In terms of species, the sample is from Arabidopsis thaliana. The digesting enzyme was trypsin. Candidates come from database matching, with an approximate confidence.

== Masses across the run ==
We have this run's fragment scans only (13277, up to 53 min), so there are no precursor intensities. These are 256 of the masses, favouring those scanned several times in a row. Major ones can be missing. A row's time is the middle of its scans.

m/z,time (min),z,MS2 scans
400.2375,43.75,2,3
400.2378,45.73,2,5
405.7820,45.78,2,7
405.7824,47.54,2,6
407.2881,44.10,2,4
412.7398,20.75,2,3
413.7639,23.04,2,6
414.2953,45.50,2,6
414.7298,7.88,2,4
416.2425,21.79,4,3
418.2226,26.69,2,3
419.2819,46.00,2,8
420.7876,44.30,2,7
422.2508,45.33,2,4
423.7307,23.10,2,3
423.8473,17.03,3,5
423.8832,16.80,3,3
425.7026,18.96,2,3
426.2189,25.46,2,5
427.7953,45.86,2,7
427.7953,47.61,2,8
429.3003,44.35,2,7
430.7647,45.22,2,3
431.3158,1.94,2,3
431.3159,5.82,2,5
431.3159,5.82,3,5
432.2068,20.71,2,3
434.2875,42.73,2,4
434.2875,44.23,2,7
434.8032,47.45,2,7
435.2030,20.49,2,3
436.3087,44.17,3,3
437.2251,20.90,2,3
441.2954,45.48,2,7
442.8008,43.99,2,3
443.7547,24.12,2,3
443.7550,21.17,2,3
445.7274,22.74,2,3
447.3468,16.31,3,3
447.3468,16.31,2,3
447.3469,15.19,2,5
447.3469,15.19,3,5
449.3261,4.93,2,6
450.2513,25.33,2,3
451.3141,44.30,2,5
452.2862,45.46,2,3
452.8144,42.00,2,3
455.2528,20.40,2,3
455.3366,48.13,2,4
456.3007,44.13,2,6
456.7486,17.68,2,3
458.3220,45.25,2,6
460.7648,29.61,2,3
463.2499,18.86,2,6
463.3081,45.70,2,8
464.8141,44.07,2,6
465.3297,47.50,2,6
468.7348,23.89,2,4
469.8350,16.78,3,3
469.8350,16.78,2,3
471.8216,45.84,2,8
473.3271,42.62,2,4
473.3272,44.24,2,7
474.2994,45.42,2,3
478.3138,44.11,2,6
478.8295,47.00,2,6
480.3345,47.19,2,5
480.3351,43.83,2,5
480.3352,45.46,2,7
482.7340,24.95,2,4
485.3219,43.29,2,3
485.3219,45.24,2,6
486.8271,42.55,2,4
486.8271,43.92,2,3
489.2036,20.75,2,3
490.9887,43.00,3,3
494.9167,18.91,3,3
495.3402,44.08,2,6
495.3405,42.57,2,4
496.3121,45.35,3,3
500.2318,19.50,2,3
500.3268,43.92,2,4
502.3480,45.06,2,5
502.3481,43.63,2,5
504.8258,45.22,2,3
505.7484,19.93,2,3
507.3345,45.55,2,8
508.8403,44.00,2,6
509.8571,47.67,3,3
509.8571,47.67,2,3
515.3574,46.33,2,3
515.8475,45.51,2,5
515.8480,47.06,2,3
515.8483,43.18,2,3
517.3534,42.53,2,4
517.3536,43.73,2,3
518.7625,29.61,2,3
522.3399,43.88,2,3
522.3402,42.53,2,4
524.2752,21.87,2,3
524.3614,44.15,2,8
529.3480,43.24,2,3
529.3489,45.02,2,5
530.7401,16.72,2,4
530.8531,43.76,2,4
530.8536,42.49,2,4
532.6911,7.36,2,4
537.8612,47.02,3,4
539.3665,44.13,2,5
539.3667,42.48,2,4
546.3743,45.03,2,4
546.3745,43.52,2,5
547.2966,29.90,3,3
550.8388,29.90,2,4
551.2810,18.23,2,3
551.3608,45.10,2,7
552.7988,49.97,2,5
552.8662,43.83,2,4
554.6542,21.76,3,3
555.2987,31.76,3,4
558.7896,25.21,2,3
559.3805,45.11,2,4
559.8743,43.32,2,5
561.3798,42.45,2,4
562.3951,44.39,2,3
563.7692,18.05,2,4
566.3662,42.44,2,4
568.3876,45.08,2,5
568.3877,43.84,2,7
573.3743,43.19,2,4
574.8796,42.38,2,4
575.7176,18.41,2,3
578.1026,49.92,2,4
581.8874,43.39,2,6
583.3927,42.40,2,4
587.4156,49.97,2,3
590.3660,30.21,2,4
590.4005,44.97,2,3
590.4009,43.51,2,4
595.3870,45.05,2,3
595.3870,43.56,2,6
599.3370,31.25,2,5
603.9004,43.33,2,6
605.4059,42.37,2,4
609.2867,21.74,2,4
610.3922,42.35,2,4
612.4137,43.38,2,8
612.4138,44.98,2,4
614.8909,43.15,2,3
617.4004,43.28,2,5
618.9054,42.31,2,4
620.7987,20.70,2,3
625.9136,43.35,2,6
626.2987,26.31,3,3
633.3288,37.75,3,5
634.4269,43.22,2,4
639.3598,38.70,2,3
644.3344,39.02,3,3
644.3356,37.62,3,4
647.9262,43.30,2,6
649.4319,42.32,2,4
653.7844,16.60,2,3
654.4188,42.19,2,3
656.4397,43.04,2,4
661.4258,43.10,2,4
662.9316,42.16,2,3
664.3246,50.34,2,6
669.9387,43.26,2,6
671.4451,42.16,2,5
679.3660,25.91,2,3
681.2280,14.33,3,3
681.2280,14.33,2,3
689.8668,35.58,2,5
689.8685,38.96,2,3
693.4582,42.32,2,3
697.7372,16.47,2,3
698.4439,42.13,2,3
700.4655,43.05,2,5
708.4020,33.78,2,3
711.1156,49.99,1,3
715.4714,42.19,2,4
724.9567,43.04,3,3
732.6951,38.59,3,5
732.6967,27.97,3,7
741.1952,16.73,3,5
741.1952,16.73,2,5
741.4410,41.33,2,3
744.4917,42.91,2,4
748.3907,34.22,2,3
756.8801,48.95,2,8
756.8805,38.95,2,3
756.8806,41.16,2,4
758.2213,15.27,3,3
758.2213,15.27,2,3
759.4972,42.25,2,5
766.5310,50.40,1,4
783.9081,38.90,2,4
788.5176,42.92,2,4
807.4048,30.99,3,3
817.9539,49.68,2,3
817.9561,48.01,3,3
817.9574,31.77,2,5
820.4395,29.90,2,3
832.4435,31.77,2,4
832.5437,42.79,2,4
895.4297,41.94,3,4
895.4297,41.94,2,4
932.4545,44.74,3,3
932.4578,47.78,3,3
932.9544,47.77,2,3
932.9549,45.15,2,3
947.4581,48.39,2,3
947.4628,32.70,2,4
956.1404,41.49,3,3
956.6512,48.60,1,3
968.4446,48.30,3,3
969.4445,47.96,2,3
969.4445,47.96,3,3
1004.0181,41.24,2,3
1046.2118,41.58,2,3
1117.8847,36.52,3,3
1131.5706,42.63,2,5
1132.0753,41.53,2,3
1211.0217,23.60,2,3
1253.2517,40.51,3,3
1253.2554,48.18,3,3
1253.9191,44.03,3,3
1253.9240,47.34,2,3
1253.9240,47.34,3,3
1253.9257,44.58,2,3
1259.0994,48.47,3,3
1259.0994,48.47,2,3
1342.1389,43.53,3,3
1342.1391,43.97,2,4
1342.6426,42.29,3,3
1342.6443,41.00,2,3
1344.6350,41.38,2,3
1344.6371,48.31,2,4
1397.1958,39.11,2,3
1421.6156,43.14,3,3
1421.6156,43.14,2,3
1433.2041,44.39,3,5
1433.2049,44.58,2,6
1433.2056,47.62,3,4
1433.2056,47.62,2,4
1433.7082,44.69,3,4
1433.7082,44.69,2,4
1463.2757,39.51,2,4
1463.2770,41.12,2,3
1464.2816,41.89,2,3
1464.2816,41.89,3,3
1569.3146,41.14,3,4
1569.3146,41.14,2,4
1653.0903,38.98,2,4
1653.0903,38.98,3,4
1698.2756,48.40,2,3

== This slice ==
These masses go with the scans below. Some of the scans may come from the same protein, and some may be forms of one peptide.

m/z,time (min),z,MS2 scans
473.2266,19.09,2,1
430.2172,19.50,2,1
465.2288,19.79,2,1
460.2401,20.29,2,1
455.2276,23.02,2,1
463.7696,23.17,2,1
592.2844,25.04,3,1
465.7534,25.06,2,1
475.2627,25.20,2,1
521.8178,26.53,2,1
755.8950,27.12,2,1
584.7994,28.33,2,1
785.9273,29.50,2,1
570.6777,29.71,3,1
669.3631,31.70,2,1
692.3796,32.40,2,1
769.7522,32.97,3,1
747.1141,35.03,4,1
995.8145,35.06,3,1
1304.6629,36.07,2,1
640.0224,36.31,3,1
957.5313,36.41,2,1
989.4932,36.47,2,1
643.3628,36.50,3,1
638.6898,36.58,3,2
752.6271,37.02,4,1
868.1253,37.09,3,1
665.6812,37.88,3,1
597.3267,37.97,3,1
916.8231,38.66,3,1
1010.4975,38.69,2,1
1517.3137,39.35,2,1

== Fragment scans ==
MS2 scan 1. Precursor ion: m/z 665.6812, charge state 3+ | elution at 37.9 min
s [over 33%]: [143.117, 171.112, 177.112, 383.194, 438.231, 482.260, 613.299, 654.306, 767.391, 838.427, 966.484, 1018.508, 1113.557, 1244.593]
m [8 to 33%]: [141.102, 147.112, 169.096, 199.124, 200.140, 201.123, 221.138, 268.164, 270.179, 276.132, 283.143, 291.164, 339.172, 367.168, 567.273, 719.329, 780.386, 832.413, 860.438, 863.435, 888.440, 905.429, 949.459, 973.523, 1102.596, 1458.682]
Match: AVVPAVDVMFQALSEFGSK
Reliability: almost certain, 99%
Other possibilities: nothing close
Protein: Protein MOR1 (MOR1, Q94FN2)
Fragment assignments:
m/z 141.10: internal-PA-CO
m/z 143.12: a2
m/z 147.11: y1
m/z 169.10: internal-PA
m/z 171.11: b2
m/z 201.12: internal-LS
m/z 268.16: internal-VPA
m/z 270.18: b3
m/z 276.13: internal-FQ
m/z 291.16: y3
m/z 383.19: internal-PAVD
m/z 438.23: y4
m/z 482.26: internal-PAVDV
m/z 567.27: y5
m/z 613.30: internal-PAVDVM
m/z 654.31: y6
m/z 767.39: y7
m/z 838.43: y8
m/z 863.44: y16^2
m/z 949.46: y9-NH3
m/z 966.48: y9
m/z 1113.56: y10
m/z 1244.59: y11
m/z 1458.68: y13

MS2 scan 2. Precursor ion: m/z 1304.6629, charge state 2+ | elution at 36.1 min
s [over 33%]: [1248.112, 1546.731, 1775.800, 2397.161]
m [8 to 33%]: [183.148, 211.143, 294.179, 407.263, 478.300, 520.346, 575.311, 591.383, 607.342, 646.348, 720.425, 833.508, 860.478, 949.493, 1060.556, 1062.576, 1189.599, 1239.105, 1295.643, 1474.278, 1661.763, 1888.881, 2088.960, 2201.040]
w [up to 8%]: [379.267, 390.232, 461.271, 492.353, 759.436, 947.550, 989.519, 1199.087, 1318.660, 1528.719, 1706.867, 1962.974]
Match: IPPVLAELNDPMEEAETIANASGVK
Reliability: almost certain, 99%
Other possibilities: nothing close
Protein: DEAD-box ATP-dependent RNA helicase 35 (RH35, Q9LU46)
Fragment assignments:
m/z 183.15: a2
m/z 211.14: b2
m/z 294.18: internal-PPV
m/z 379.27: a4
m/z 390.23: y4
m/z 407.26: b4
m/z 461.27: y5
m/z 478.30: internal-PPVLA
m/z 492.35: a5
m/z 520.35: b5
m/z 575.31: y6
m/z 591.38: b6
m/z 607.34: internal-PPVLAE
m/z 646.35: y7
m/z 720.43: b7
m/z 759.44: y8
m/z 833.51: b8
m/z 860.48: y9
m/z 947.55: b9
m/z 989.52: y10
m/z 1060.56: y11
m/z 1062.58: b10
m/z 1189.60: y12
m/z 1239.11: y24-H2O^2
m/z 1248.11: y24^2
m/z 1295.64: parent-H2O^2
m/z 1528.72: y15-H2O
m/z 1546.73: y15
m/z 1661.76: y16
m/z 1775.80: y17
m/z 1888.88: y18
m/z 1962.97: b18
m/z 2088.96: y20

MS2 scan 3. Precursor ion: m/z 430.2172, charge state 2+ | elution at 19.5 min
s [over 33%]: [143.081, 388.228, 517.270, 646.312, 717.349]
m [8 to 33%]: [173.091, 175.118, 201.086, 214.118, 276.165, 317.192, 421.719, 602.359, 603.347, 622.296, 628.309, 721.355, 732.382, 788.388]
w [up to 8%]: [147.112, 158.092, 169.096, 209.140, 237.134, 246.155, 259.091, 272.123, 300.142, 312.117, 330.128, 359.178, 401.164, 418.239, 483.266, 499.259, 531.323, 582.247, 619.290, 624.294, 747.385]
Match: AAAEEAAAR
Reliability: almost certain, 99%
Other possibilities: nothing close
Protein: Expressed protein (At2g25670, Q9SL96)
Fragment assignments:
m/z 143.08: b2
m/z 158.09: y1-NH3
m/z 173.09: internal-AE-CO
m/z 175.12: y1
m/z 201.09: internal-AE
m/z 214.12: b3
m/z 246.16: y2
m/z 259.09: internal-EE
m/z 272.12: internal-AAE
m/z 312.12: internal-AEE-H2O
m/z 317.19: y3
m/z 330.13: internal-AEE
m/z 359.18: y7^2
m/z 388.23: y4
m/z 401.16: internal-AAEE
m/z 499.26: y5-H2O
m/z 517.27: y5
m/z 646.31: y6
m/z 717.35: y7
m/z 788.39: y8

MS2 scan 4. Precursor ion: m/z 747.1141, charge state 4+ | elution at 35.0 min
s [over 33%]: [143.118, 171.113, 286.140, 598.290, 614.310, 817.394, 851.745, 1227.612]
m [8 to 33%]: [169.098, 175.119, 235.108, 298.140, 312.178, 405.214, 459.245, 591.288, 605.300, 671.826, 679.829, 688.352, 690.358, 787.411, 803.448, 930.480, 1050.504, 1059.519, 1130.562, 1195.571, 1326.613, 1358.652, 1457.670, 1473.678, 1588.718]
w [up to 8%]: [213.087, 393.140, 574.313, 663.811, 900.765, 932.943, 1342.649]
Match: GLDFPDIQHVINYDMPAEIENYVHR
Reliability: almost certain, 99%
Other possibilities: nothing close
Protein: DEAD-box ATP-dependent RNA helicase 35 (RH35, Q9LU46)
Fragment assignments:
m/z 143.12: a2
m/z 169.10: internal-PA
m/z 171.11: b2
m/z 175.12: y1
m/z 213.09: internal-PD
m/z 286.14: b3
m/z 298.14: internal-PAE
m/z 312.18: y2
m/z 393.14: internal-NYD
m/z 574.31: y4
m/z 591.29: internal-PDIQH
m/z 605.30: y10-H2O^2
m/z 614.31: y10^2
m/z 679.83: y11^2
m/z 688.35: y5
m/z 690.36: internal-PDIQHV
m/z 817.39: y6
m/z 851.75: y21^3
m/z 900.77: y22^3
m/z 930.48: y7
m/z 1050.50: y17^2
m/z 1059.52: y8
m/z 1130.56: y9
m/z 1227.61: y10
m/z 1358.65: y11
m/z 1473.68: y12

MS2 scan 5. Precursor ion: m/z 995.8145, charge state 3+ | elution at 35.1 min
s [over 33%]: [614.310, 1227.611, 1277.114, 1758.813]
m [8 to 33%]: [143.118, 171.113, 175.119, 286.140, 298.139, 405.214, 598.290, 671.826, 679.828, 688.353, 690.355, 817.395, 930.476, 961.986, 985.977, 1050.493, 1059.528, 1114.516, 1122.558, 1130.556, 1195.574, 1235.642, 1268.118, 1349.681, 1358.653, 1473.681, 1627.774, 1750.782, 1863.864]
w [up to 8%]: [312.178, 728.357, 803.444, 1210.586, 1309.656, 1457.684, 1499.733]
Same neutral mass as scan 4, in a different charge state and at about the same time. Shared peaks include scan 4's y8, y9, y10, y10^2, y11, y11^2, y12 and y17^2.
Match: GLDFPDIQHVINYDMPAEIENYVHR
Reliability: almost certain, 99%
Other possibilities: nothing close
Protein: DEAD-box ATP-dependent RNA helicase 35 (RH35, Q9LU46)
Fragment assignments:
m/z 143.12: a2
m/z 171.11: b2
m/z 175.12: y1
m/z 286.14: b3
m/z 298.14: internal-PAE
m/z 312.18: y2
m/z 614.31: y10^2
m/z 679.83: y11^2
m/z 688.35: y5
m/z 690.36: internal-PDIQHV
m/z 817.40: y6
m/z 930.48: y7
m/z 1050.49: y17^2
m/z 1059.53: y8
m/z 1122.56: b10
m/z 1130.56: y9
m/z 1210.59: y10-NH3
m/z 1227.61: y10
m/z 1235.64: b11
m/z 1268.12: y21-H2O^2
m/z 1277.11: y21^2
m/z 1349.68: b12
m/z 1358.65: y11
m/z 1473.68: y12
m/z 1627.77: b14
m/z 1750.78: y14
m/z 1758.81: b15
m/z 1863.86: y15

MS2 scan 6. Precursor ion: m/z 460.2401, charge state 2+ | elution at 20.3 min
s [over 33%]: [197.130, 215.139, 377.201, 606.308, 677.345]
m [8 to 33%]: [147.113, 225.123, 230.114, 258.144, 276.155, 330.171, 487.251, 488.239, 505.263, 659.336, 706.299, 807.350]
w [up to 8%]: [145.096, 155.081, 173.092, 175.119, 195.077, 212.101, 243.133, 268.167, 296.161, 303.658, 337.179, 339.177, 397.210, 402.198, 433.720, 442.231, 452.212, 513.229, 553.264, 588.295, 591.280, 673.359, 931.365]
Match: ELATQTEK
Reliability: almost certain, 99%
Other possibilities: nothing close
Protein: Eukaryotic initiation factor 4A-III homolog (EIF4A3, Q94A52)
Fragment assignments:
m/z 145.10: internal-AT-CO
m/z 147.11: y1
m/z 155.08: internal-AT-H2O
m/z 173.09: internal-AT
m/z 212.10: internal-TQ-H2O
m/z 215.14: a2
m/z 225.12: b2-H2O
m/z 230.11: internal-TQ
m/z 243.13: b2
m/z 258.14: y2-H2O
m/z 276.16: y2
m/z 296.16: b3-H2O
m/z 303.66: y5^2
m/z 330.17: y6-H2O^2
m/z 339.18: y6^2
m/z 377.20: y3
m/z 397.21: b4-H2O
m/z 402.20: internal-ATQT
m/z 487.25: y4-H2O
m/z 488.24: y4-NH3
m/z 505.26: y4
m/z 588.30: y5-H2O
m/z 606.31: y5
m/z 659.34: y6-H2O
m/z 677.35: y6

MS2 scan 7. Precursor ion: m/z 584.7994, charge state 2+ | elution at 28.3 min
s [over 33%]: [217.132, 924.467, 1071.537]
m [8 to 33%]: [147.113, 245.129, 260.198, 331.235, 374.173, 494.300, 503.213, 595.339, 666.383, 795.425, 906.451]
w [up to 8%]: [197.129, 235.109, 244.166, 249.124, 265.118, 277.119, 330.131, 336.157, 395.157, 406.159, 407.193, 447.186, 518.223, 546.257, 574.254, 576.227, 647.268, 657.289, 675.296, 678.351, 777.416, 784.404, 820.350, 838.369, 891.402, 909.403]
Match: PFEEATYALK
Reliability: almost certain, 99%
Other possibilities: nothing close
Protein: Peptidyl-prolyl cis-trans isomerase Pin1 (PIN1, Q9SL42)
Fragment assignments:
m/z 147.11: y1
m/z 217.13: a2
m/z 235.11: internal-YA
m/z 245.13: b2
m/z 249.12: internal-FE-CO
m/z 260.20: y2
m/z 265.12: internal-TY
m/z 277.12: internal-FE
m/z 330.13: internal-EEA
m/z 331.24: y3
m/z 336.16: internal-ATY
m/z 374.17: b3
m/z 406.16: internal-FEE
m/z 407.19: internal-ATYA
m/z 494.30: y4
m/z 503.21: b4
m/z 546.26: a5
m/z 574.25: b5
m/z 595.34: y5
m/z 657.29: b6-H2O
m/z 666.38: y6
m/z 675.30: b6
m/z 777.42: y7-H2O
m/z 795.43: y7
m/z 820.35: b7-H2O
m/z 838.37: b7
m/z 891.40: b8-H2O
m/z 906.45: y8-H2O
m/z 909.40: b8
m/z 924.47: y8
m/z 1071.54: y9

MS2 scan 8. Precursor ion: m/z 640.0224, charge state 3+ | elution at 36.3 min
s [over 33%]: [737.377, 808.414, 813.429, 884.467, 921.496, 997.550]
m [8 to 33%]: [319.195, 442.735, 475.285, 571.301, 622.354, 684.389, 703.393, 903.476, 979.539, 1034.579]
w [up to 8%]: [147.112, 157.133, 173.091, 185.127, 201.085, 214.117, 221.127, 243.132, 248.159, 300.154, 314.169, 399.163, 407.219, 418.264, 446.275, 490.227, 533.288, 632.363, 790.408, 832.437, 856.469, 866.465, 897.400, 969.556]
Match: KELAELEALLADFGVATK
Reliability: almost certain, 99%
Other possibilities: nothing close
Protein: Uncharacterized protein AT4g32610 (F4D11.190, O65538)
Fragment assignments:
m/z 147.11: y1
m/z 157.13: internal-LA-CO
m/z 173.09: internal-AT
m/z 185.13: internal-LA
m/z 201.09: internal-AE
m/z 243.13: internal-EL
m/z 248.16: y2
m/z 300.15: internal-LAD
m/z 314.17: internal-ELA
m/z 319.20: y3
m/z 407.22: b7^2
m/z 418.26: y4
m/z 442.74: b8^2
m/z 475.29: y5
m/z 571.30: b5
m/z 622.35: y6
m/z 684.39: b6
m/z 737.38: y7
m/z 790.41: y8-H2O
m/z 808.41: y8
m/z 813.43: b7
m/z 856.47: a8
m/z 884.47: b8
m/z 921.50: y9
m/z 969.56: a9
m/z 979.54: b9-H2O
m/z 997.55: b9
m/z 1034.58: y10

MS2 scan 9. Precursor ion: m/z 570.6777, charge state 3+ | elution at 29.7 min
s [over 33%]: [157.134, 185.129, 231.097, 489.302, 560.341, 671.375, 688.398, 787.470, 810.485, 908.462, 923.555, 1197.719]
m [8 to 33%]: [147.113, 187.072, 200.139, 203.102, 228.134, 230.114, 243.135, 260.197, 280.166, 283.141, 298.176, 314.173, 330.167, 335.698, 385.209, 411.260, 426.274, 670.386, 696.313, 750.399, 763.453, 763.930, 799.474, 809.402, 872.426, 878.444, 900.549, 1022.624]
Match: LAEAKPSLLVQATQLK
Reliability: almost certain, 99%
Other possibilities: nothing close
Protein: DEAD-box ATP-dependent RNA helicase 35 (RH35, Q9LU46)
Fragment assignments:
m/z 147.11: y1
m/z 157.13: a2
m/z 185.13: b2
m/z 200.14: internal-AK
m/z 228.13: internal-VQ
m/z 230.11: internal-TQ
m/z 260.20: y2
m/z 280.17: internal-PSL-H2O
m/z 298.18: internal-PSL
m/z 314.17: b3
m/z 335.70: y6-H2O^2
m/z 385.21: b4
m/z 411.26: internal-PSLL
m/z 426.27: internal-KPSL
m/z 489.30: y4
m/z 560.34: y5
m/z 670.39: y6-H2O
m/z 671.38: y6-NH3
m/z 688.40: y6
m/z 763.45: y14^2
m/z 787.47: y7
m/z 900.55: y8
m/z 923.56: b9
m/z 1022.62: b10
m/z 1197.72: y11

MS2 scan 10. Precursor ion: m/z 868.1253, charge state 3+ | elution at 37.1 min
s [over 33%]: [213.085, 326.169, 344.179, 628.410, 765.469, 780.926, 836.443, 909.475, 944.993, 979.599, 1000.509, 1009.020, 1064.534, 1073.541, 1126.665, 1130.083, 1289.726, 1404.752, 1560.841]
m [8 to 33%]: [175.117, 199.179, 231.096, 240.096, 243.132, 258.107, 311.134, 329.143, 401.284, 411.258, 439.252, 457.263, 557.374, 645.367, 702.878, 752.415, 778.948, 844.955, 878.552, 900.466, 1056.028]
Match: ETLIEQAEQGVDYFTIHAGVLLR
Reliability: almost certain, 99%
Other possibilities: nothing close
Protein: Phosphomethylpyrimidine synthase, chloroplastic (THIC, O82392)
Fragment assignments:
m/z 175.12: y1
m/z 213.09: b2-H2O
m/z 231.10: b2
m/z 240.10: internal-EQ-H2O
m/z 243.13: internal-IE
m/z 258.11: internal-EQ
m/z 311.13: internal-EQA-H2O
m/z 326.17: b3-H2O
m/z 329.14: internal-EQA
m/z 344.18: b3
m/z 401.28: y3
m/z 439.25: b4-H2O
m/z 457.26: b4
m/z 557.37: y5
m/z 628.41: y6
m/z 645.37: y11^2
m/z 702.88: y12^2
m/z 752.42: y13^2
m/z 765.47: y7
m/z 780.93: y14^2
m/z 836.44: y15-NH3^2
m/z 844.96: y15^2
m/z 878.55: y8
m/z 900.47: y16-H2O^2
m/z 909.48: y16^2
m/z 944.99: y17^2
m/z 979.60: y9
m/z 1000.51: y18-NH3^2
m/z 1009.02: y18^2
m/z 1064.53: y19-H2O^2
m/z 1073.54: y19^2
m/z 1126.67: y10
m/z 1130.08: y20^2
m/z 1289.73: y11
m/z 1404.75: y12
m/z 1560.84: y14

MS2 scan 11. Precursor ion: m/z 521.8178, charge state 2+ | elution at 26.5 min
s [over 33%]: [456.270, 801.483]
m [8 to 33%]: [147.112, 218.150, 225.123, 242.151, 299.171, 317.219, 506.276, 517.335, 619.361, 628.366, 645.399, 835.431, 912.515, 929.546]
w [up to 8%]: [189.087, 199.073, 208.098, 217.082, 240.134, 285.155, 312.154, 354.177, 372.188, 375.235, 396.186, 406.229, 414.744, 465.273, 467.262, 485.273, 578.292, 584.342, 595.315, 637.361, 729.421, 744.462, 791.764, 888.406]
Match: IQGVQSIVAK
Reliability: almost certain, 99%
Other possibilities: nothing close
Protein: Nuclear transport factor 2B (NTF2B, Q9C7F5)
Fragment assignments:
m/z 147.11: y1
m/z 218.15: y2
m/z 225.12: b2-NH3
m/z 242.15: b2
m/z 285.16: internal-QGV
m/z 299.17: b3
m/z 317.22: y3
m/z 372.19: internal-GVQS
m/z 456.27: y9-H2O^2
m/z 465.27: y9^2
m/z 517.34: y5
m/z 595.32: b6-H2O
m/z 628.37: y6-NH3
m/z 645.40: y6
m/z 744.46: y7
m/z 801.48: y8
m/z 912.52: y9-NH3
m/z 929.55: y9

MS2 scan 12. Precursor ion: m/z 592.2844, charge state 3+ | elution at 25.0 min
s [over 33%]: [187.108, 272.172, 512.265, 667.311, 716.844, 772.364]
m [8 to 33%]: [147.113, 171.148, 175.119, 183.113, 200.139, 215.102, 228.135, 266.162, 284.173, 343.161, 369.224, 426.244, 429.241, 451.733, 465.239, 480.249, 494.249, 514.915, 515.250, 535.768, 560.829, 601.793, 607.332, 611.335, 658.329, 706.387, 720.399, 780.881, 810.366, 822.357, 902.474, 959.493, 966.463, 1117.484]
Match: DVQVMNEGPGHVPMHK
Reliability: almost certain, 99%
Other possibilities: nothing close
Protein: Phosphomethylpyrimidine synthase, chloroplastic (THIC, O82392)
Fragment assignments:
m/z 147.11: y1
m/z 187.11: a2
m/z 200.14: internal-VQ-CO
m/z 215.10: b2
m/z 228.14: internal-VQ
m/z 266.16: y2-H2O
m/z 284.17: y2
m/z 343.16: b3
m/z 451.73: y8^2
m/z 480.25: y9^2
m/z 512.27: y4
m/z 535.77: y10-H2O^2
m/z 601.79: y11^2
m/z 611.34: y5
m/z 667.31: y12^2
m/z 716.84: y13^2
m/z 772.36: y14-NH3^2
m/z 780.88: y14^2
m/z 902.47: y8
m/z 959.49: y9

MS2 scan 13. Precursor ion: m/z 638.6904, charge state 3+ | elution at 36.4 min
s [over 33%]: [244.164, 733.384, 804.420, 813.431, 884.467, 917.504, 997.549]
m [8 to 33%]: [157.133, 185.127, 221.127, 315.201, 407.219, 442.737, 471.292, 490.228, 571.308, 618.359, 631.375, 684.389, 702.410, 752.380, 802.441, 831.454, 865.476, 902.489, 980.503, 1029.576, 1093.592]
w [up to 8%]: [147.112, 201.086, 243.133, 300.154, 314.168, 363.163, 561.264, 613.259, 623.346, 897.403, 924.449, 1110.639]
Match: KELAELEALLADFGVAPK
Reliability: almost certain, 99%
Other possibilities: nothing close
Protein: Expressed protein (At2g25670, Q9SL96)
Fragment assignments:
m/z 147.11: y1
m/z 157.13: internal-LA-CO
m/z 185.13: internal-LA
m/z 201.09: internal-AE
m/z 243.13: internal-EL
m/z 244.16: y2
m/z 300.15: internal-LAD
m/z 314.17: internal-ELA
m/z 315.20: y3
m/z 407.22: b7^2
m/z 442.74: b8^2
m/z 471.29: y5
m/z 571.31: b5
m/z 618.36: y6
m/z 684.39: b6
m/z 733.38: y7
m/z 804.42: y8
m/z 813.43: b7
m/z 884.47: b8
m/z 917.50: y9
m/z 997.55: b9
m/z 1110.64: b10

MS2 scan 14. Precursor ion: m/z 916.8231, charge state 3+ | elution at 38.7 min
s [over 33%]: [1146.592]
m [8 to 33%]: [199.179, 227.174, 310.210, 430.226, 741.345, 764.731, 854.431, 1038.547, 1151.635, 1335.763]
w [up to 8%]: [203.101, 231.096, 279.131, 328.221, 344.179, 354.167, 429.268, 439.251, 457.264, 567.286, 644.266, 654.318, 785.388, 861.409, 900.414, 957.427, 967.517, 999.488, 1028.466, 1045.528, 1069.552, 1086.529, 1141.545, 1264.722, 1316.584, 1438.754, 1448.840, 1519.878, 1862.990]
Match: LLTEPGSGMVDEALAILAILSSHPEGK
Reliability: almost certain, 99%
Other possibilities: nothing close
Protein: U-box domain-containing protein 13 (PUB13, Q9SNC6)
Fragment assignments:
m/z 199.18: a2
m/z 203.10: internal-TE-CO
m/z 227.17: b2
m/z 231.10: internal-TE
m/z 310.21: b3-H2O
m/z 328.22: b3
m/z 344.18: internal-LTE
m/z 429.27: a4
m/z 430.23: y4
m/z 439.25: b4-H2O
m/z 457.26: b4
m/z 567.29: y5
m/z 654.32: y6
m/z 741.35: y7
m/z 854.43: y8
m/z 967.52: y9
m/z 1038.55: y10
m/z 1069.55: y21^2
m/z 1146.59: y23^2
m/z 1151.64: y11
m/z 1264.72: y12
m/z 1335.76: y13
m/z 1448.84: y14
m/z 1519.88: y15
m/z 1862.99: y18

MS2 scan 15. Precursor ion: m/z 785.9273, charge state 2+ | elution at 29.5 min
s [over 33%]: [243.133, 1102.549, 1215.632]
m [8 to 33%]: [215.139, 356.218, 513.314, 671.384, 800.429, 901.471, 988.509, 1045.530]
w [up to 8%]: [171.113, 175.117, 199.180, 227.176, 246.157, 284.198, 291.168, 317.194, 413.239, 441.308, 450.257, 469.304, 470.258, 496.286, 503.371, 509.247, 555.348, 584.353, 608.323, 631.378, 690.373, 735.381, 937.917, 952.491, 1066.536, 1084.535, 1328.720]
Match: LEILGGSTESAPVAAR
Reliability: almost certain, 99%
Other possibilities: nothing close
Protein: a variant or close relative of THO complex subunit 4C (ALY3, Q94EH8)
Fragment assignments:
m/z 171.11: internal-LG
m/z 175.12: y1
m/z 199.18: internal-IL-CO
m/z 215.14: a2
m/z 227.18: internal-IL
m/z 243.13: b2
m/z 246.16: y2
m/z 284.20: internal-ILG
m/z 317.19: y3
m/z 356.22: b3
m/z 413.24: internal-EILG
m/z 441.31: a4
m/z 469.30: b4
m/z 496.29: y5-NH3
m/z 513.31: y5
m/z 584.35: y6
m/z 608.32: y13^2
m/z 671.38: y7
m/z 800.43: y8
m/z 901.47: y9
m/z 988.51: y10
m/z 1045.53: y11
m/z 1084.54: y12-H2O
m/z 1102.55: y12
m/z 1215.63: y13
m/z 1328.72: y14

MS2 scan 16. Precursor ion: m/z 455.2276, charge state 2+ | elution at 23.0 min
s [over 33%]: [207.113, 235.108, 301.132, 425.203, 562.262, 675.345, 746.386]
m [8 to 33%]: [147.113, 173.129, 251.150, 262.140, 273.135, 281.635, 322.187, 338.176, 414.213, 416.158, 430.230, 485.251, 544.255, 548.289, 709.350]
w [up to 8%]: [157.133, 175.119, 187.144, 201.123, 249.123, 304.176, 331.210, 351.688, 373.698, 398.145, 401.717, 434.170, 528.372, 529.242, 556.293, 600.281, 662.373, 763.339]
Match: YAIHYDK
Reliability: almost certain, 99%
Other possibilities: nothing close
Protein: THO complex subunit 4C (ALY3, Q94EH8) (or a close relative)
Fragment assignments:
m/z 147.11: y1
m/z 207.11: a2
m/z 235.11: b2
m/z 251.15: internal-IH
m/z 262.14: y2
m/z 273.14: internal-HY-CO
m/z 281.64: y4^2
m/z 301.13: internal-HY
m/z 322.19: internal-AIH
m/z 338.18: y5^2
m/z 373.70: y6^2
m/z 414.21: internal-IHY
m/z 416.16: internal-HYD
m/z 425.20: y3
m/z 485.25: b4
m/z 529.24: internal-IHYD
m/z 544.26: y4-H2O
m/z 562.26: y4
m/z 675.35: y5
m/z 746.39: y6
m/z 763.34: b6

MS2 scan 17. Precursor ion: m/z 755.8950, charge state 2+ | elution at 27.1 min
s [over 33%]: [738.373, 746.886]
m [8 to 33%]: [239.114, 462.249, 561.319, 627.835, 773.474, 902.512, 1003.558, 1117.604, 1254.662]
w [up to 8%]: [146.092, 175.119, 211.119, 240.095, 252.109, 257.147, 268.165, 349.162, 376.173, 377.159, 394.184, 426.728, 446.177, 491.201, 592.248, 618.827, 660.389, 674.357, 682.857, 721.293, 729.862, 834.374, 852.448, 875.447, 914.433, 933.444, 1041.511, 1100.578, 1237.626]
Match: QQHNTELVVGMVR
Reliability: almost certain, 99%
Other possibilities: nothing close
Protein: hypothetical protein (At3g17300, A0A384L5T1)
Fragment assignments:
m/z 175.12: y1
m/z 239.11: b2-H2O
m/z 240.10: b2-NH3
m/z 252.11: internal-HN
m/z 376.17: b3-H2O
m/z 377.16: b3-NH3
m/z 394.18: b3
m/z 462.25: y4
m/z 491.20: b4-NH3
m/z 561.32: y5
m/z 592.25: b5-NH3
m/z 618.83: y11-H2O^2
m/z 627.84: y11^2
m/z 660.39: y6
m/z 682.86: y12-H2O^2
m/z 721.29: b6-NH3
m/z 746.89: parent-H2O^2
m/z 773.47: y7
m/z 834.37: b7-NH3
m/z 902.51: y8
m/z 933.44: b8-NH3
m/z 1003.56: y9
m/z 1100.58: y10-NH3
m/z 1117.60: y10
m/z 1237.63: y11-NH3
m/z 1254.66: y11

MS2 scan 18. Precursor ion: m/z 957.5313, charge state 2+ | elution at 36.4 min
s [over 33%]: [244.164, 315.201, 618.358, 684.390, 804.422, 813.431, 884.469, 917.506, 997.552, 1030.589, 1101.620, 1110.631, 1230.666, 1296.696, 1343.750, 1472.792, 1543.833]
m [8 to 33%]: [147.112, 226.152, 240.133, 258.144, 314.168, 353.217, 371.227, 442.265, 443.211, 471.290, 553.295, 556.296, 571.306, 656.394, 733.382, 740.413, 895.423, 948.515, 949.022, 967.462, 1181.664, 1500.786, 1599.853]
Same neutral mass as scan 13, in a different charge state and at about the same time. The peaks in common include scan 13's y1, y2, y3, y5, y6, y7, y8 and y9.
Match: KELAELEALLADFGVAPK
Reliability: almost certain, 99%
Other possibilities: nothing close
Protein: Expressed protein (At2g25670, Q9SL96)
Fragment assignments:
m/z 147.11: y1
m/z 226.15: y2-H2O
m/z 240.13: b2-H2O
m/z 244.16: y2
m/z 258.14: b2
m/z 314.17: internal-ELA
m/z 315.20: y3
m/z 353.22: b3-H2O
m/z 371.23: b3
m/z 442.27: b4
m/z 443.21: internal-ELAE
m/z 471.29: y5
m/z 553.30: b5-H2O
m/z 571.31: b5
m/z 618.36: y6
m/z 656.39: a6
m/z 684.39: b6
m/z 733.38: y7
m/z 804.42: y8
m/z 813.43: b7
m/z 884.47: b8
m/z 917.51: y9
m/z 948.52: parent-H2O^2
m/z 949.02: parent-NH3^2
m/z 997.55: b9
m/z 1030.59: y10
m/z 1101.62: y11
m/z 1110.63: b10
m/z 1181.66: b11
m/z 1230.67: y12
m/z 1296.70: b12
m/z 1343.75: y13
m/z 1472.79: y14
m/z 1500.79: b14
m/z 1543.83: y15
m/z 1599.85: b15

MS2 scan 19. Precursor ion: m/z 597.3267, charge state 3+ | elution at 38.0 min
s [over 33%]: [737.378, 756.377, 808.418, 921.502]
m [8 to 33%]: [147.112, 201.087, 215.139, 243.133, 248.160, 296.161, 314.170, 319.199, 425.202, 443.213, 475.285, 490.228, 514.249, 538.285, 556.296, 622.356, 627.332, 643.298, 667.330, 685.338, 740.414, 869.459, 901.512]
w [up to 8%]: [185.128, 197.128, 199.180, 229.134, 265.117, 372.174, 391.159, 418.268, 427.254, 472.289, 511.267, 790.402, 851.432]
Relative to scan 8, this peptide measures about 128.09 Da lighter. The peaks in common include scan 8's y2, y3, y4, y5, y6, y7, y8 and y9. Shifted by that mass: that scan's b5 to 443.21 (b4 here), b6 to 556.30 (b5 here), b7 to 685.34 (b6 here), b8 to 756.38 (b7 here), b9 to 869.46 (b8 here).
Match: ELAELEALLADFGVATK
Reliability: almost certain, 99%
Other possibilities: nothing close
Protein: Uncharacterized protein AT4g32610 (F4D11.190, O65538)
Fragment assignments:
m/z 147.11: y1
m/z 185.13: internal-LA
m/z 201.09: internal-AE
m/z 215.14: a2
m/z 243.13: b2
m/z 248.16: y2
m/z 296.16: b3-H2O
m/z 314.17: b3
m/z 319.20: y3
m/z 372.17: internal-ELE
m/z 391.16: internal-ADFG
m/z 418.27: y4
m/z 425.20: b4-H2O
m/z 427.25: internal-LAEL
m/z 443.21: b4
m/z 475.29: y5
m/z 538.29: b5-H2O
m/z 556.30: b5
m/z 622.36: y6
m/z 667.33: b6-H2O
m/z 685.34: b6
m/z 737.38: y7
m/z 756.38: b7
m/z 790.40: y8-H2O
m/z 808.42: y8
m/z 869.46: b8
m/z 921.50: y9

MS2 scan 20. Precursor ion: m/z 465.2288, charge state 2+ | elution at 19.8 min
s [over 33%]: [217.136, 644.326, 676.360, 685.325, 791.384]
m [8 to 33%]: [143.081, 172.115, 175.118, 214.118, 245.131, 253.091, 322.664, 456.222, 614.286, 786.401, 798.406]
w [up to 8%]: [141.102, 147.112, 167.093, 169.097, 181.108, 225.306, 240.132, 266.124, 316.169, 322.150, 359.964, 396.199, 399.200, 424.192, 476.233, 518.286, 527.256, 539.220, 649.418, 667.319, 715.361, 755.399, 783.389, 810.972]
Match: MLASAGHDK
Reliability: almost certain, 99%
Other possibilities: nothing close
Protein: Transcriptional corepressor LEUNIG (LUG, Q9FUY2)
Fragment assignments:
m/z 147.11: y1
m/z 217.14: a2
m/z 245.13: b2
m/z 253.09: internal-HD
m/z 266.12: internal-AGH
m/z 316.17: b3
m/z 399.20: y3
m/z 456.22: y4
m/z 527.26: y5
m/z 614.29: y6
m/z 667.32: y7-H2O
m/z 685.33: y7
m/z 798.41: y8

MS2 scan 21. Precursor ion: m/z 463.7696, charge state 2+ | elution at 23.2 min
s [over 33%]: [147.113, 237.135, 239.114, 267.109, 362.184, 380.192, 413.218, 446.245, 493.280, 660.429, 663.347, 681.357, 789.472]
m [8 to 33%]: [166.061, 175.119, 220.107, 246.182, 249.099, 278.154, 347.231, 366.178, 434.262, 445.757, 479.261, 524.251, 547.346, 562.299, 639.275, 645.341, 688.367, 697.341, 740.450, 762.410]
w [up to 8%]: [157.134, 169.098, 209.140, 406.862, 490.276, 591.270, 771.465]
Match: HELISTVK
Reliability: almost certain, 99%
Other possibilities: nothing close
Protein: hypothetical protein (AN1_LOCUS11365, A0A654FDI6)
Fragment assignments:
m/z 147.11: y1
m/z 239.11: a2
m/z 246.18: y2
m/z 249.10: b2-H2O
m/z 267.11: b2
m/z 347.23: y3
m/z 362.18: b3-H2O
m/z 380.19: b3
m/z 434.26: y4
m/z 493.28: b4
m/z 547.35: y5
m/z 562.30: b5-H2O
m/z 660.43: y6
m/z 663.35: b6-H2O
m/z 681.36: b6
m/z 762.41: b7-H2O
m/z 771.47: y7-H2O
m/z 789.47: y7
Probable co-eluting peptide: VHEIPAMK, charge 2, m/z 462.75; its peaks: b2 237.14, y2 278.15, b3 366.18, y4 446.25, b4 479.26, y6 688.37

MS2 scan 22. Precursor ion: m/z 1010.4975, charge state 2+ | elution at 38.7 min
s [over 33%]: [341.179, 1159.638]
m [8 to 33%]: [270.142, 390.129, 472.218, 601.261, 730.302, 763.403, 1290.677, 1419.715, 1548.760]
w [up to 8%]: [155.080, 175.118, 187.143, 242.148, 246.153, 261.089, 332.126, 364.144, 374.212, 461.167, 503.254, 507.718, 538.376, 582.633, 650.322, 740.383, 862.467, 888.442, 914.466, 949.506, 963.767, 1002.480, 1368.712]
Match: (ac)-GGLAMEEMPLSVLFEQAR
Reliability: almost certain, 99%
Other possibilities: nothing close
Protein: PP2A regulatory subunit TAP46 (TAP46, Q8LDQ4)
Fragment assignments:
m/z 175.12: y1
m/z 242.15: a3
m/z 246.15: y2
m/z 261.09: internal-ME
m/z 270.14: b3
m/z 332.13: internal-AME
m/z 341.18: b4
m/z 374.21: y3
m/z 390.13: internal-MEE
m/z 461.17: internal-AMEE
m/z 472.22: b5
m/z 503.25: y4
m/z 601.26: b6
m/z 650.32: y5
m/z 730.30: b7
m/z 763.40: y6
m/z 862.47: y7
m/z 949.51: y8
m/z 1159.64: y10
m/z 1290.68: y11
m/z 1419.72: y12
m/z 1548.76: y13

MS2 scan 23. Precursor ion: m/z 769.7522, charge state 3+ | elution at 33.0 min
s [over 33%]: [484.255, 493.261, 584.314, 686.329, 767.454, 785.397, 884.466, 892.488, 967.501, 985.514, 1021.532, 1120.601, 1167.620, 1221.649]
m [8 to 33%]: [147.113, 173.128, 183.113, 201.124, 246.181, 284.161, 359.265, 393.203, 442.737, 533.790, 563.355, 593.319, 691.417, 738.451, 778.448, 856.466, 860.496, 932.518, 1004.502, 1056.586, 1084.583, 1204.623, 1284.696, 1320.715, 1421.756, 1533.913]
Match: GESGIGSWPGVSVDIKPPNAVLK
Reliability: highly likely, 90%
Other possibilities: nothing close
Protein: Dynamin-related protein 5A (DRP5A, F4HPR5)
Fragment assignments:
m/z 147.11: y1
m/z 359.27: y3
m/z 738.45: y7
m/z 767.45: y15^2
m/z 785.40: b16^2
m/z 860.50: y16^2
m/z 932.52: y18^2
m/z 1533.91: y15

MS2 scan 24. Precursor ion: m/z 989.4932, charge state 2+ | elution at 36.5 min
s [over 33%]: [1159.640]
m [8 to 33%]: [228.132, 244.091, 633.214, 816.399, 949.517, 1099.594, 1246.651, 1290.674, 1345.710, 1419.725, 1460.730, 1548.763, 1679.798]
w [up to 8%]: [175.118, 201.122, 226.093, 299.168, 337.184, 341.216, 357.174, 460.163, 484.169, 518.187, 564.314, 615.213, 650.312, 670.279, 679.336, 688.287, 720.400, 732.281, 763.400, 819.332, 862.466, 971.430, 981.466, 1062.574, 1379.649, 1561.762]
Relative to scan 22, the neutral mass is about 42.01 Da lighter. The peaks in common include scan 22's y5, y6, y7, y8, y10, y11, y12 and y13. Moved by the same mass: scan 22's b3 to 228.13, b4 to 299.17, b7 to 688.29.
Match: GGLAMEEMPLSVLFEQAR
Reliability: almost certain, 99%
Other possibilities: nothing close
Protein: PP2A regulatory subunit TAP46 (TAP46, Q8LDQ4)
Fragment assignments:
m/z 175.12: y1
m/z 201.12: internal-LS
m/z 228.13: b3
m/z 299.17: b4
m/z 650.31: y5
m/z 670.28: b7-H2O
m/z 688.29: b7
m/z 763.40: y6
m/z 819.33: b8
m/z 862.47: y7
m/z 949.52: y8
m/z 1062.57: y9
m/z 1159.64: y10
m/z 1290.67: y11
m/z 1419.73: y12
m/z 1548.76: y13
m/z 1679.80: y14

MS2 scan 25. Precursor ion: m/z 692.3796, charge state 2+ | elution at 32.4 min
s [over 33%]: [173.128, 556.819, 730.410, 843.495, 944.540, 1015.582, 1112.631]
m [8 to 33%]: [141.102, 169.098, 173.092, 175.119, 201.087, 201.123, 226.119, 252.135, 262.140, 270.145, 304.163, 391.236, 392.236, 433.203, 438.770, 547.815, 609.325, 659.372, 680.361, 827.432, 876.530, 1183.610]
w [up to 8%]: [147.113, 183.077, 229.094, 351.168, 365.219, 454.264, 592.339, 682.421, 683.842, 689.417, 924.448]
Match: EAAPATLALLEER
Reliability: almost certain, 99%
Other possibilities: nothing close
Protein: Dynamin-related protein 5A (DRP5A, F4HPR5)
Fragment assignments:
m/z 141.10: internal-AP-CO
m/z 169.10: internal-AP
m/z 173.09: a2
m/z 175.12: y1
m/z 183.08: b2-H2O
m/z 201.09: b2
m/z 252.14: internal-PAT-H2O
m/z 270.15: internal-PAT
m/z 304.16: y2
m/z 351.17: b4-H2O
m/z 433.20: y3
m/z 454.26: internal-PATLA
m/z 547.82: y10-H2O^2
m/z 556.82: y10^2
m/z 592.34: y11^2
m/z 659.37: y5
m/z 730.41: y6
m/z 843.50: y7
m/z 944.54: y8
m/z 1015.58: y9
m/z 1112.63: y10

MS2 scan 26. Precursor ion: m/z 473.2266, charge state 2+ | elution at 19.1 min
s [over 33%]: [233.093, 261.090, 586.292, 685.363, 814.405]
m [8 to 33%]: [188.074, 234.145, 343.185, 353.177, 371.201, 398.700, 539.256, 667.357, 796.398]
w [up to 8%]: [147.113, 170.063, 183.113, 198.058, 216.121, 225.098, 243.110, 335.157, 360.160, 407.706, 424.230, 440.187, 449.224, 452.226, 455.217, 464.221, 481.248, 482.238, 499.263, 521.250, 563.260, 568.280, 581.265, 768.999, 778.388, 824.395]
Match: MEVSQHSK
Reliability: almost certain, 99%
Other possibilities: nothing close
Protein: Large ribosomal subunit protein eL43y (RPL37AC, Q8RXU5)
Fragment assignments:
m/z 147.11: y1
m/z 225.10: internal-HS
m/z 233.09: a2
m/z 234.15: y2
m/z 261.09: b2
m/z 343.19: y6^2
m/z 360.16: b3
m/z 371.20: y3
m/z 398.70: y7-H2O^2
m/z 407.71: y7^2
m/z 440.19: internal-SQHS
m/z 452.23: internal-VSQH
m/z 464.22: parent-H2O^2
m/z 481.25: y4-H2O
m/z 482.24: y4-NH3
m/z 499.26: y4
m/z 568.28: y5-H2O
m/z 586.29: y5
m/z 667.36: y6-H2O
m/z 685.36: y6
m/z 796.40: y7-H2O
m/z 814.41: y7

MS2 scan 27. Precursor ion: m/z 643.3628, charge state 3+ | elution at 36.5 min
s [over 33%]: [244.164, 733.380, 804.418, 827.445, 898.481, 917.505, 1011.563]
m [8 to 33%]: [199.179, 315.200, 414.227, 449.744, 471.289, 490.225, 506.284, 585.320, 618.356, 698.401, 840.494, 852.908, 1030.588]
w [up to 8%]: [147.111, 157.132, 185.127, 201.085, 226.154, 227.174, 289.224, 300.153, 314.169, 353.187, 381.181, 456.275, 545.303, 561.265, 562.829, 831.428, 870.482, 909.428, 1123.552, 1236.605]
Compared with scan 13, this peptide measures about 14.02 Da heavier. The peaks in common include scan 13's y1, y2, y3, y5, y6, y7, y8 and y9. Shifted by that mass, divided by the ion's charge: scan 13's b5 to 585.32, b6 to 698.40, b7 to 827.45, b7^2 to 414.23, b8 to 898.48.
Match: K(me)ELAELEALLADFGVAPK
Reliability: about even, 55%
Other possibilities: KE(me)LAELEALLADFGVAPK (less likely, 30%)
The doubt is over which residue is modified.
Protein: Expressed protein (At2g25670, Q9SL96)
Fragment assignments (top candidate):
m/z 147.11: y1
m/z 157.13: internal-LA-CO
m/z 185.13: internal-LA
m/z 199.18: internal-LL-CO
m/z 201.09: internal-AE
m/z 226.15: y2-H2O
m/z 227.17: internal-LL
m/z 244.16: y2
m/z 300.15: internal-LAD
m/z 314.17: internal-ELA
m/z 315.20: y3
m/z 414.23: b7^2
m/z 449.74: b8^2
m/z 456.28: b4
m/z 471.29: y5
m/z 506.28: b9^2
m/z 562.83: b10^2
m/z 585.32: b5
m/z 618.36: y6
m/z 698.40: b6
m/z 733.38: y7
m/z 804.42: y8
m/z 827.45: b7
m/z 870.48: a8
m/z 898.48: b8
m/z 917.51: y9
m/z 1011.56: b9
m/z 1030.59: y10

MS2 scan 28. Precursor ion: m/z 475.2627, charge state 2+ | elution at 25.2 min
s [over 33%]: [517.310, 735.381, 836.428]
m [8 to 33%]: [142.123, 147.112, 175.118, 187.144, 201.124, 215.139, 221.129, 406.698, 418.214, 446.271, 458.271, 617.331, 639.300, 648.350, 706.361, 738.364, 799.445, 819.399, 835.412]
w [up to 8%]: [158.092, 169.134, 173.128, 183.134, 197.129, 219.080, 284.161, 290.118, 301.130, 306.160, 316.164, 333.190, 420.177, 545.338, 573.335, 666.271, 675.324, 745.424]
Match: ITSMAIASR
Reliability: almost certain, 99%
Other possibilities: nothing close
Protein: hypothetical protein (At1g16520, A0A178W1A5)
Fragment assignments:
m/z 158.09: y1-NH3
m/z 175.12: y1
m/z 187.14: a2
m/z 197.13: b2-H2O
m/z 215.14: b2
m/z 219.08: internal-SM
m/z 284.16: b3-H2O
m/z 290.12: internal-SMA
m/z 316.16: y3-NH3
m/z 333.19: y3
m/z 446.27: y4
m/z 517.31: y5
m/z 617.33: b6
m/z 648.35: y6
m/z 735.38: y7
m/z 819.40: y8-NH3
m/z 836.43: y8

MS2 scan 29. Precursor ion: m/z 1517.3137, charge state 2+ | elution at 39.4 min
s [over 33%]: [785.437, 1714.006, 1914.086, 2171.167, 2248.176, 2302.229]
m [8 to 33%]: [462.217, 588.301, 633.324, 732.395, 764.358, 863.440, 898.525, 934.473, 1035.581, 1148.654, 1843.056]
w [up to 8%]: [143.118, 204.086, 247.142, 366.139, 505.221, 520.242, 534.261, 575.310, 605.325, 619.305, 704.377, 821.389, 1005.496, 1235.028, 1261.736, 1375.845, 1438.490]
Match: GISEFVVMAADAEPLEILLHLPLLAEDK
Reliability: almost certain, 99%
Other possibilities: nothing close
Protein: Ribosomal protein L7Ae/L30e/S12e/Gadd45 family protein (At5g20160, F4K455)
Fragment assignments:
m/z 143.12: a2
m/z 247.14: internal-FV
m/z 462.22: y4
m/z 534.26: b5
m/z 575.31: y5
m/z 605.33: a6
m/z 633.32: b6
m/z 732.40: b7
m/z 785.44: y7
m/z 863.44: b8
m/z 898.53: y8
m/z 934.47: b9
m/z 1005.50: b10
m/z 1035.58: y9
m/z 1148.65: y10
m/z 1261.74: y11
m/z 1714.01: y15
m/z 1843.06: y16
m/z 1914.09: y17
m/z 2171.17: y20
m/z 2302.23: y21

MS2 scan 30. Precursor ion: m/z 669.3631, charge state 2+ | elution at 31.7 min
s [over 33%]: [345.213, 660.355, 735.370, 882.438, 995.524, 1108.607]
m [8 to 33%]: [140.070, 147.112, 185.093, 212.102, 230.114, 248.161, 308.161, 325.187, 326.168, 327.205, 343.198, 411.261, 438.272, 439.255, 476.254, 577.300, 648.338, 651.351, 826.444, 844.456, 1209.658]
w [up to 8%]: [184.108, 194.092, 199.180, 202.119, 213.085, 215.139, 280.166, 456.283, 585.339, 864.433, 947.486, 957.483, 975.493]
Match: QTLLFSATMPTK
Reliability: almost certain, 99%
Other possibilities: nothing close
Protein: DEAD-box ATP-dependent RNA helicase 35 (RH35, Q9LU46)
Fragment assignments:
m/z 147.11: y1
m/z 202.12: a2
m/z 212.10: b2-H2O
m/z 213.09: b2-NH3
m/z 215.14: internal-TL
m/z 230.11: b2
m/z 248.16: y2
m/z 325.19: b3-H2O
m/z 326.17: b3-NH3
m/z 327.21: y3-H2O
m/z 343.20: b3
m/z 345.21: y3
m/z 438.27: b4-H2O
m/z 439.26: b4-NH3
m/z 456.28: b4
m/z 476.25: y4
m/z 577.30: y5
m/z 585.34: b5-H2O
m/z 648.34: y6
m/z 660.36: parent-H2O^2
m/z 735.37: y7
m/z 844.46: b8-H2O
m/z 864.43: y8-H2O
m/z 882.44: y8
m/z 975.49: b9-H2O
m/z 995.52: y9
m/z 1108.61: y10
m/z 1209.66: y11

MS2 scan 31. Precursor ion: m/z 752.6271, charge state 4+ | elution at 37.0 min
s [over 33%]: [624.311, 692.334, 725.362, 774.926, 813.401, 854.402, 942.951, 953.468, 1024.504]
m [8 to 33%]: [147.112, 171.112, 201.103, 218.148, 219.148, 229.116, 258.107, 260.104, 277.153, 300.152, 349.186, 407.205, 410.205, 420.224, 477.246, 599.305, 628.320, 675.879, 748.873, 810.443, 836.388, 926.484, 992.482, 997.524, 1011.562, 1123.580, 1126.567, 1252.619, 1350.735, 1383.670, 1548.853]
Match: IKEEQGQIAEAADLMQEVAVETFGAMAK
Reliability: almost certain, 99%
Other possibilities: nothing close
Protein: 26S proteasome non-ATPase regulatory subunit 12 homolog A (RPN5A, Q9FIB6)
Fragment assignments:
m/z 147.11: y1
m/z 171.11: internal-VA
m/z 218.15: y2
m/z 229.12: internal-DL
m/z 258.11: internal-EQ
m/z 260.10: internal-MQ
m/z 300.15: internal-ADL
m/z 349.19: y3
m/z 407.21: b7^2
m/z 420.22: y4
m/z 477.25: y5
m/z 599.31: b11^2
m/z 624.31: y6
m/z 628.32: b5
m/z 692.33: b13^2
m/z 725.36: y7
m/z 748.87: b14^2
m/z 813.40: b7
m/z 836.39: y8-H2O
m/z 854.40: y8
m/z 926.48: b8
m/z 942.95: b17^2
m/z 953.47: y9
m/z 992.48: b18^2
m/z 997.52: b9
m/z 1024.50: y10
m/z 1123.58: y11
m/z 1126.57: b10
m/z 1252.62: y12
m/z 1383.67: b13

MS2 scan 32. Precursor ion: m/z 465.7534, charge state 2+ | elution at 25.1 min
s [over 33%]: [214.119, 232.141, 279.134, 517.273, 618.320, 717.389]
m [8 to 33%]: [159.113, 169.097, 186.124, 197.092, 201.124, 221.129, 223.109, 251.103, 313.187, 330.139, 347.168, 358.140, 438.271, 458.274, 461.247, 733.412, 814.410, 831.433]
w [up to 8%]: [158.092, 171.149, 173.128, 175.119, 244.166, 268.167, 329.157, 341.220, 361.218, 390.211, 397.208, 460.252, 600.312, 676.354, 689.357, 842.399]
Match: VNVTGLN(deam)GR
Reliability: almost certain, 99%
Other possibilities: nothing close
Protein: THO complex subunit 4C (ALY3, Q94EH8) (or a close relative)
Fragment assignments:
m/z 158.09: y1-NH3
m/z 173.13: internal-VT-CO
m/z 175.12: y1
m/z 186.12: a2
m/z 197.09: b2-NH3
m/z 201.12: internal-VT
m/z 214.12: b2
m/z 232.14: y2
m/z 313.19: b3
m/z 329.16: y3-H2O
m/z 330.14: y3-NH3
m/z 347.17: y3
m/z 397.21: b4-NH3
m/z 460.25: y4
m/z 517.27: y5
m/z 600.31: y6-H2O
m/z 618.32: y6
m/z 717.39: y7
m/z 814.41: y8-NH3
m/z 831.43: y8

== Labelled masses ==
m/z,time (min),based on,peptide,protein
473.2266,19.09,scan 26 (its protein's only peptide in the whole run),MEVSQHSK,RPL37AC (rests on one peptide)
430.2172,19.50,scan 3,AAAEEAAAR,Expressed protein (Q9SL96)
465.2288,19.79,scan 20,MLASAGHDK,LUG
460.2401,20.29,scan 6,ELATQTEK,EIF4A3
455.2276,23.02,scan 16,YAIHYDK,ALY3 (or a close relative)
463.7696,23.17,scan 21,HELISTVK,hypothetical protein (A0A654FDI6)
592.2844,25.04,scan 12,DVQVMNEGPGHVPMHK,THIC
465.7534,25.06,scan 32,VNVTGLN(deam)GR,ALY3 (or a close relative)
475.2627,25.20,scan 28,ITSMAIASR,hypothetical protein (A0A178W1A5)
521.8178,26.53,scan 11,IQGVQSIVAK,NTF2B
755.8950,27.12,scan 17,QQHNTELVVGMVR,hypothetical protein (A0A384L5T1)
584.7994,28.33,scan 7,PFEEATYALK,PIN1
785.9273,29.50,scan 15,LEILGGSTESAPVAAR,a variant or close relative of ALY3
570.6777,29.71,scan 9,LAEAKPSLLVQATQLK,RH35
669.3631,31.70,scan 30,QTLLFSATMPTK,RH35
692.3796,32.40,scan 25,EAAPATLALLEER,DRP5A
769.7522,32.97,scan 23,GESGIGSWPGVSVDIKPPNAVLK,DRP5A
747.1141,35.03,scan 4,GLDFPDIQHVINYDMPAEIENYVHR,RH35
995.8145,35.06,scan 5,GLDFPDIQHVINYDMPAEIENYVHR,RH35
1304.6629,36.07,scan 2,IPPVLAELNDPMEEAETIANASGVK,RH35
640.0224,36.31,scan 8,KELAELEALLADFGVATK,F4D11.190
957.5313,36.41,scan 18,KELAELEALLADFGVAPK,Expressed protein (Q9SL96)
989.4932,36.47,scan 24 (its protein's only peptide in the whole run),GGLAMEEMPLSVLFEQAR,TAP46 (rests on one peptide)
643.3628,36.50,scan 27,K(me)ELAELEALLADFGVAPK (site uncertain),Expressed protein (Q9SL96)
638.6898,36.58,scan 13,KELAELEALLADFGVAPK,Expressed protein (Q9SL96)
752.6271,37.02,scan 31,IKEEQGQIAEAADLMQEVAVETFGAMAK,RPN5A
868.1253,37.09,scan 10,ETLIEQAEQGVDYFTIHAGVLLR,THIC
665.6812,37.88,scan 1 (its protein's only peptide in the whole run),AVVPAVDVMFQALSEFGSK,MOR1 (rests on one peptide)
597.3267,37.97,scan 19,ELAELEALLADFGVATK,F4D11.190
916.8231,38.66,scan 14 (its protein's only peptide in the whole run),LLTEPGSGMVDEALAILAILSSHPEGK,PUB13 (rests on one peptide)
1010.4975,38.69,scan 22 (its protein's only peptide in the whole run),(ac)-GGLAMEEMPLSVLFEQAR,TAP46 (rests on one peptide)
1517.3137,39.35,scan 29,GISEFVVMAADAEPLEILLHLPLLAEDK,Ribosomal protein L7Ae/L30e/S12e/Gadd45 family protein (F4K455)

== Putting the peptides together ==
- Scans 2, 4, 5, 9 and 30: 4 peptides of DEAD-box ATP-dependent RNA helicase 35 (RH35, Q9LU46). These scans cover residues 47-62, 335-346, 460-484 and 524-548 of its 591 residues.
- Scans 3, 13, 18 and 27: 2 peptides of Expressed protein (At2g25670, Q9SL96). These scans cover residues 166-183 and 289-297 of its 318 residues.
- Scans 8 and 19: 2 peptides of Uncharacterized protein AT4g32610 (F4D11.190, O65538). These scans cover residues 169-186 of its 557 residues.
- Scans 10 and 12: 2 peptides of Phosphomethylpyrimidine synthase, chloroplastic (THIC, O82392). These scans cover residues 306-328 and 416-431 of its 644 residues.
- Scans 15, 16 and 32: 3 peptides of THO complex subunit 4C (ALY3, Q94EH8) or of its close relatives.
- Scans 23 and 25: 2 peptides of Dynamin-related protein 5A (DRP5A, F4HPR5). These scans cover residues 343-355 and 418-440 of its 817 residues.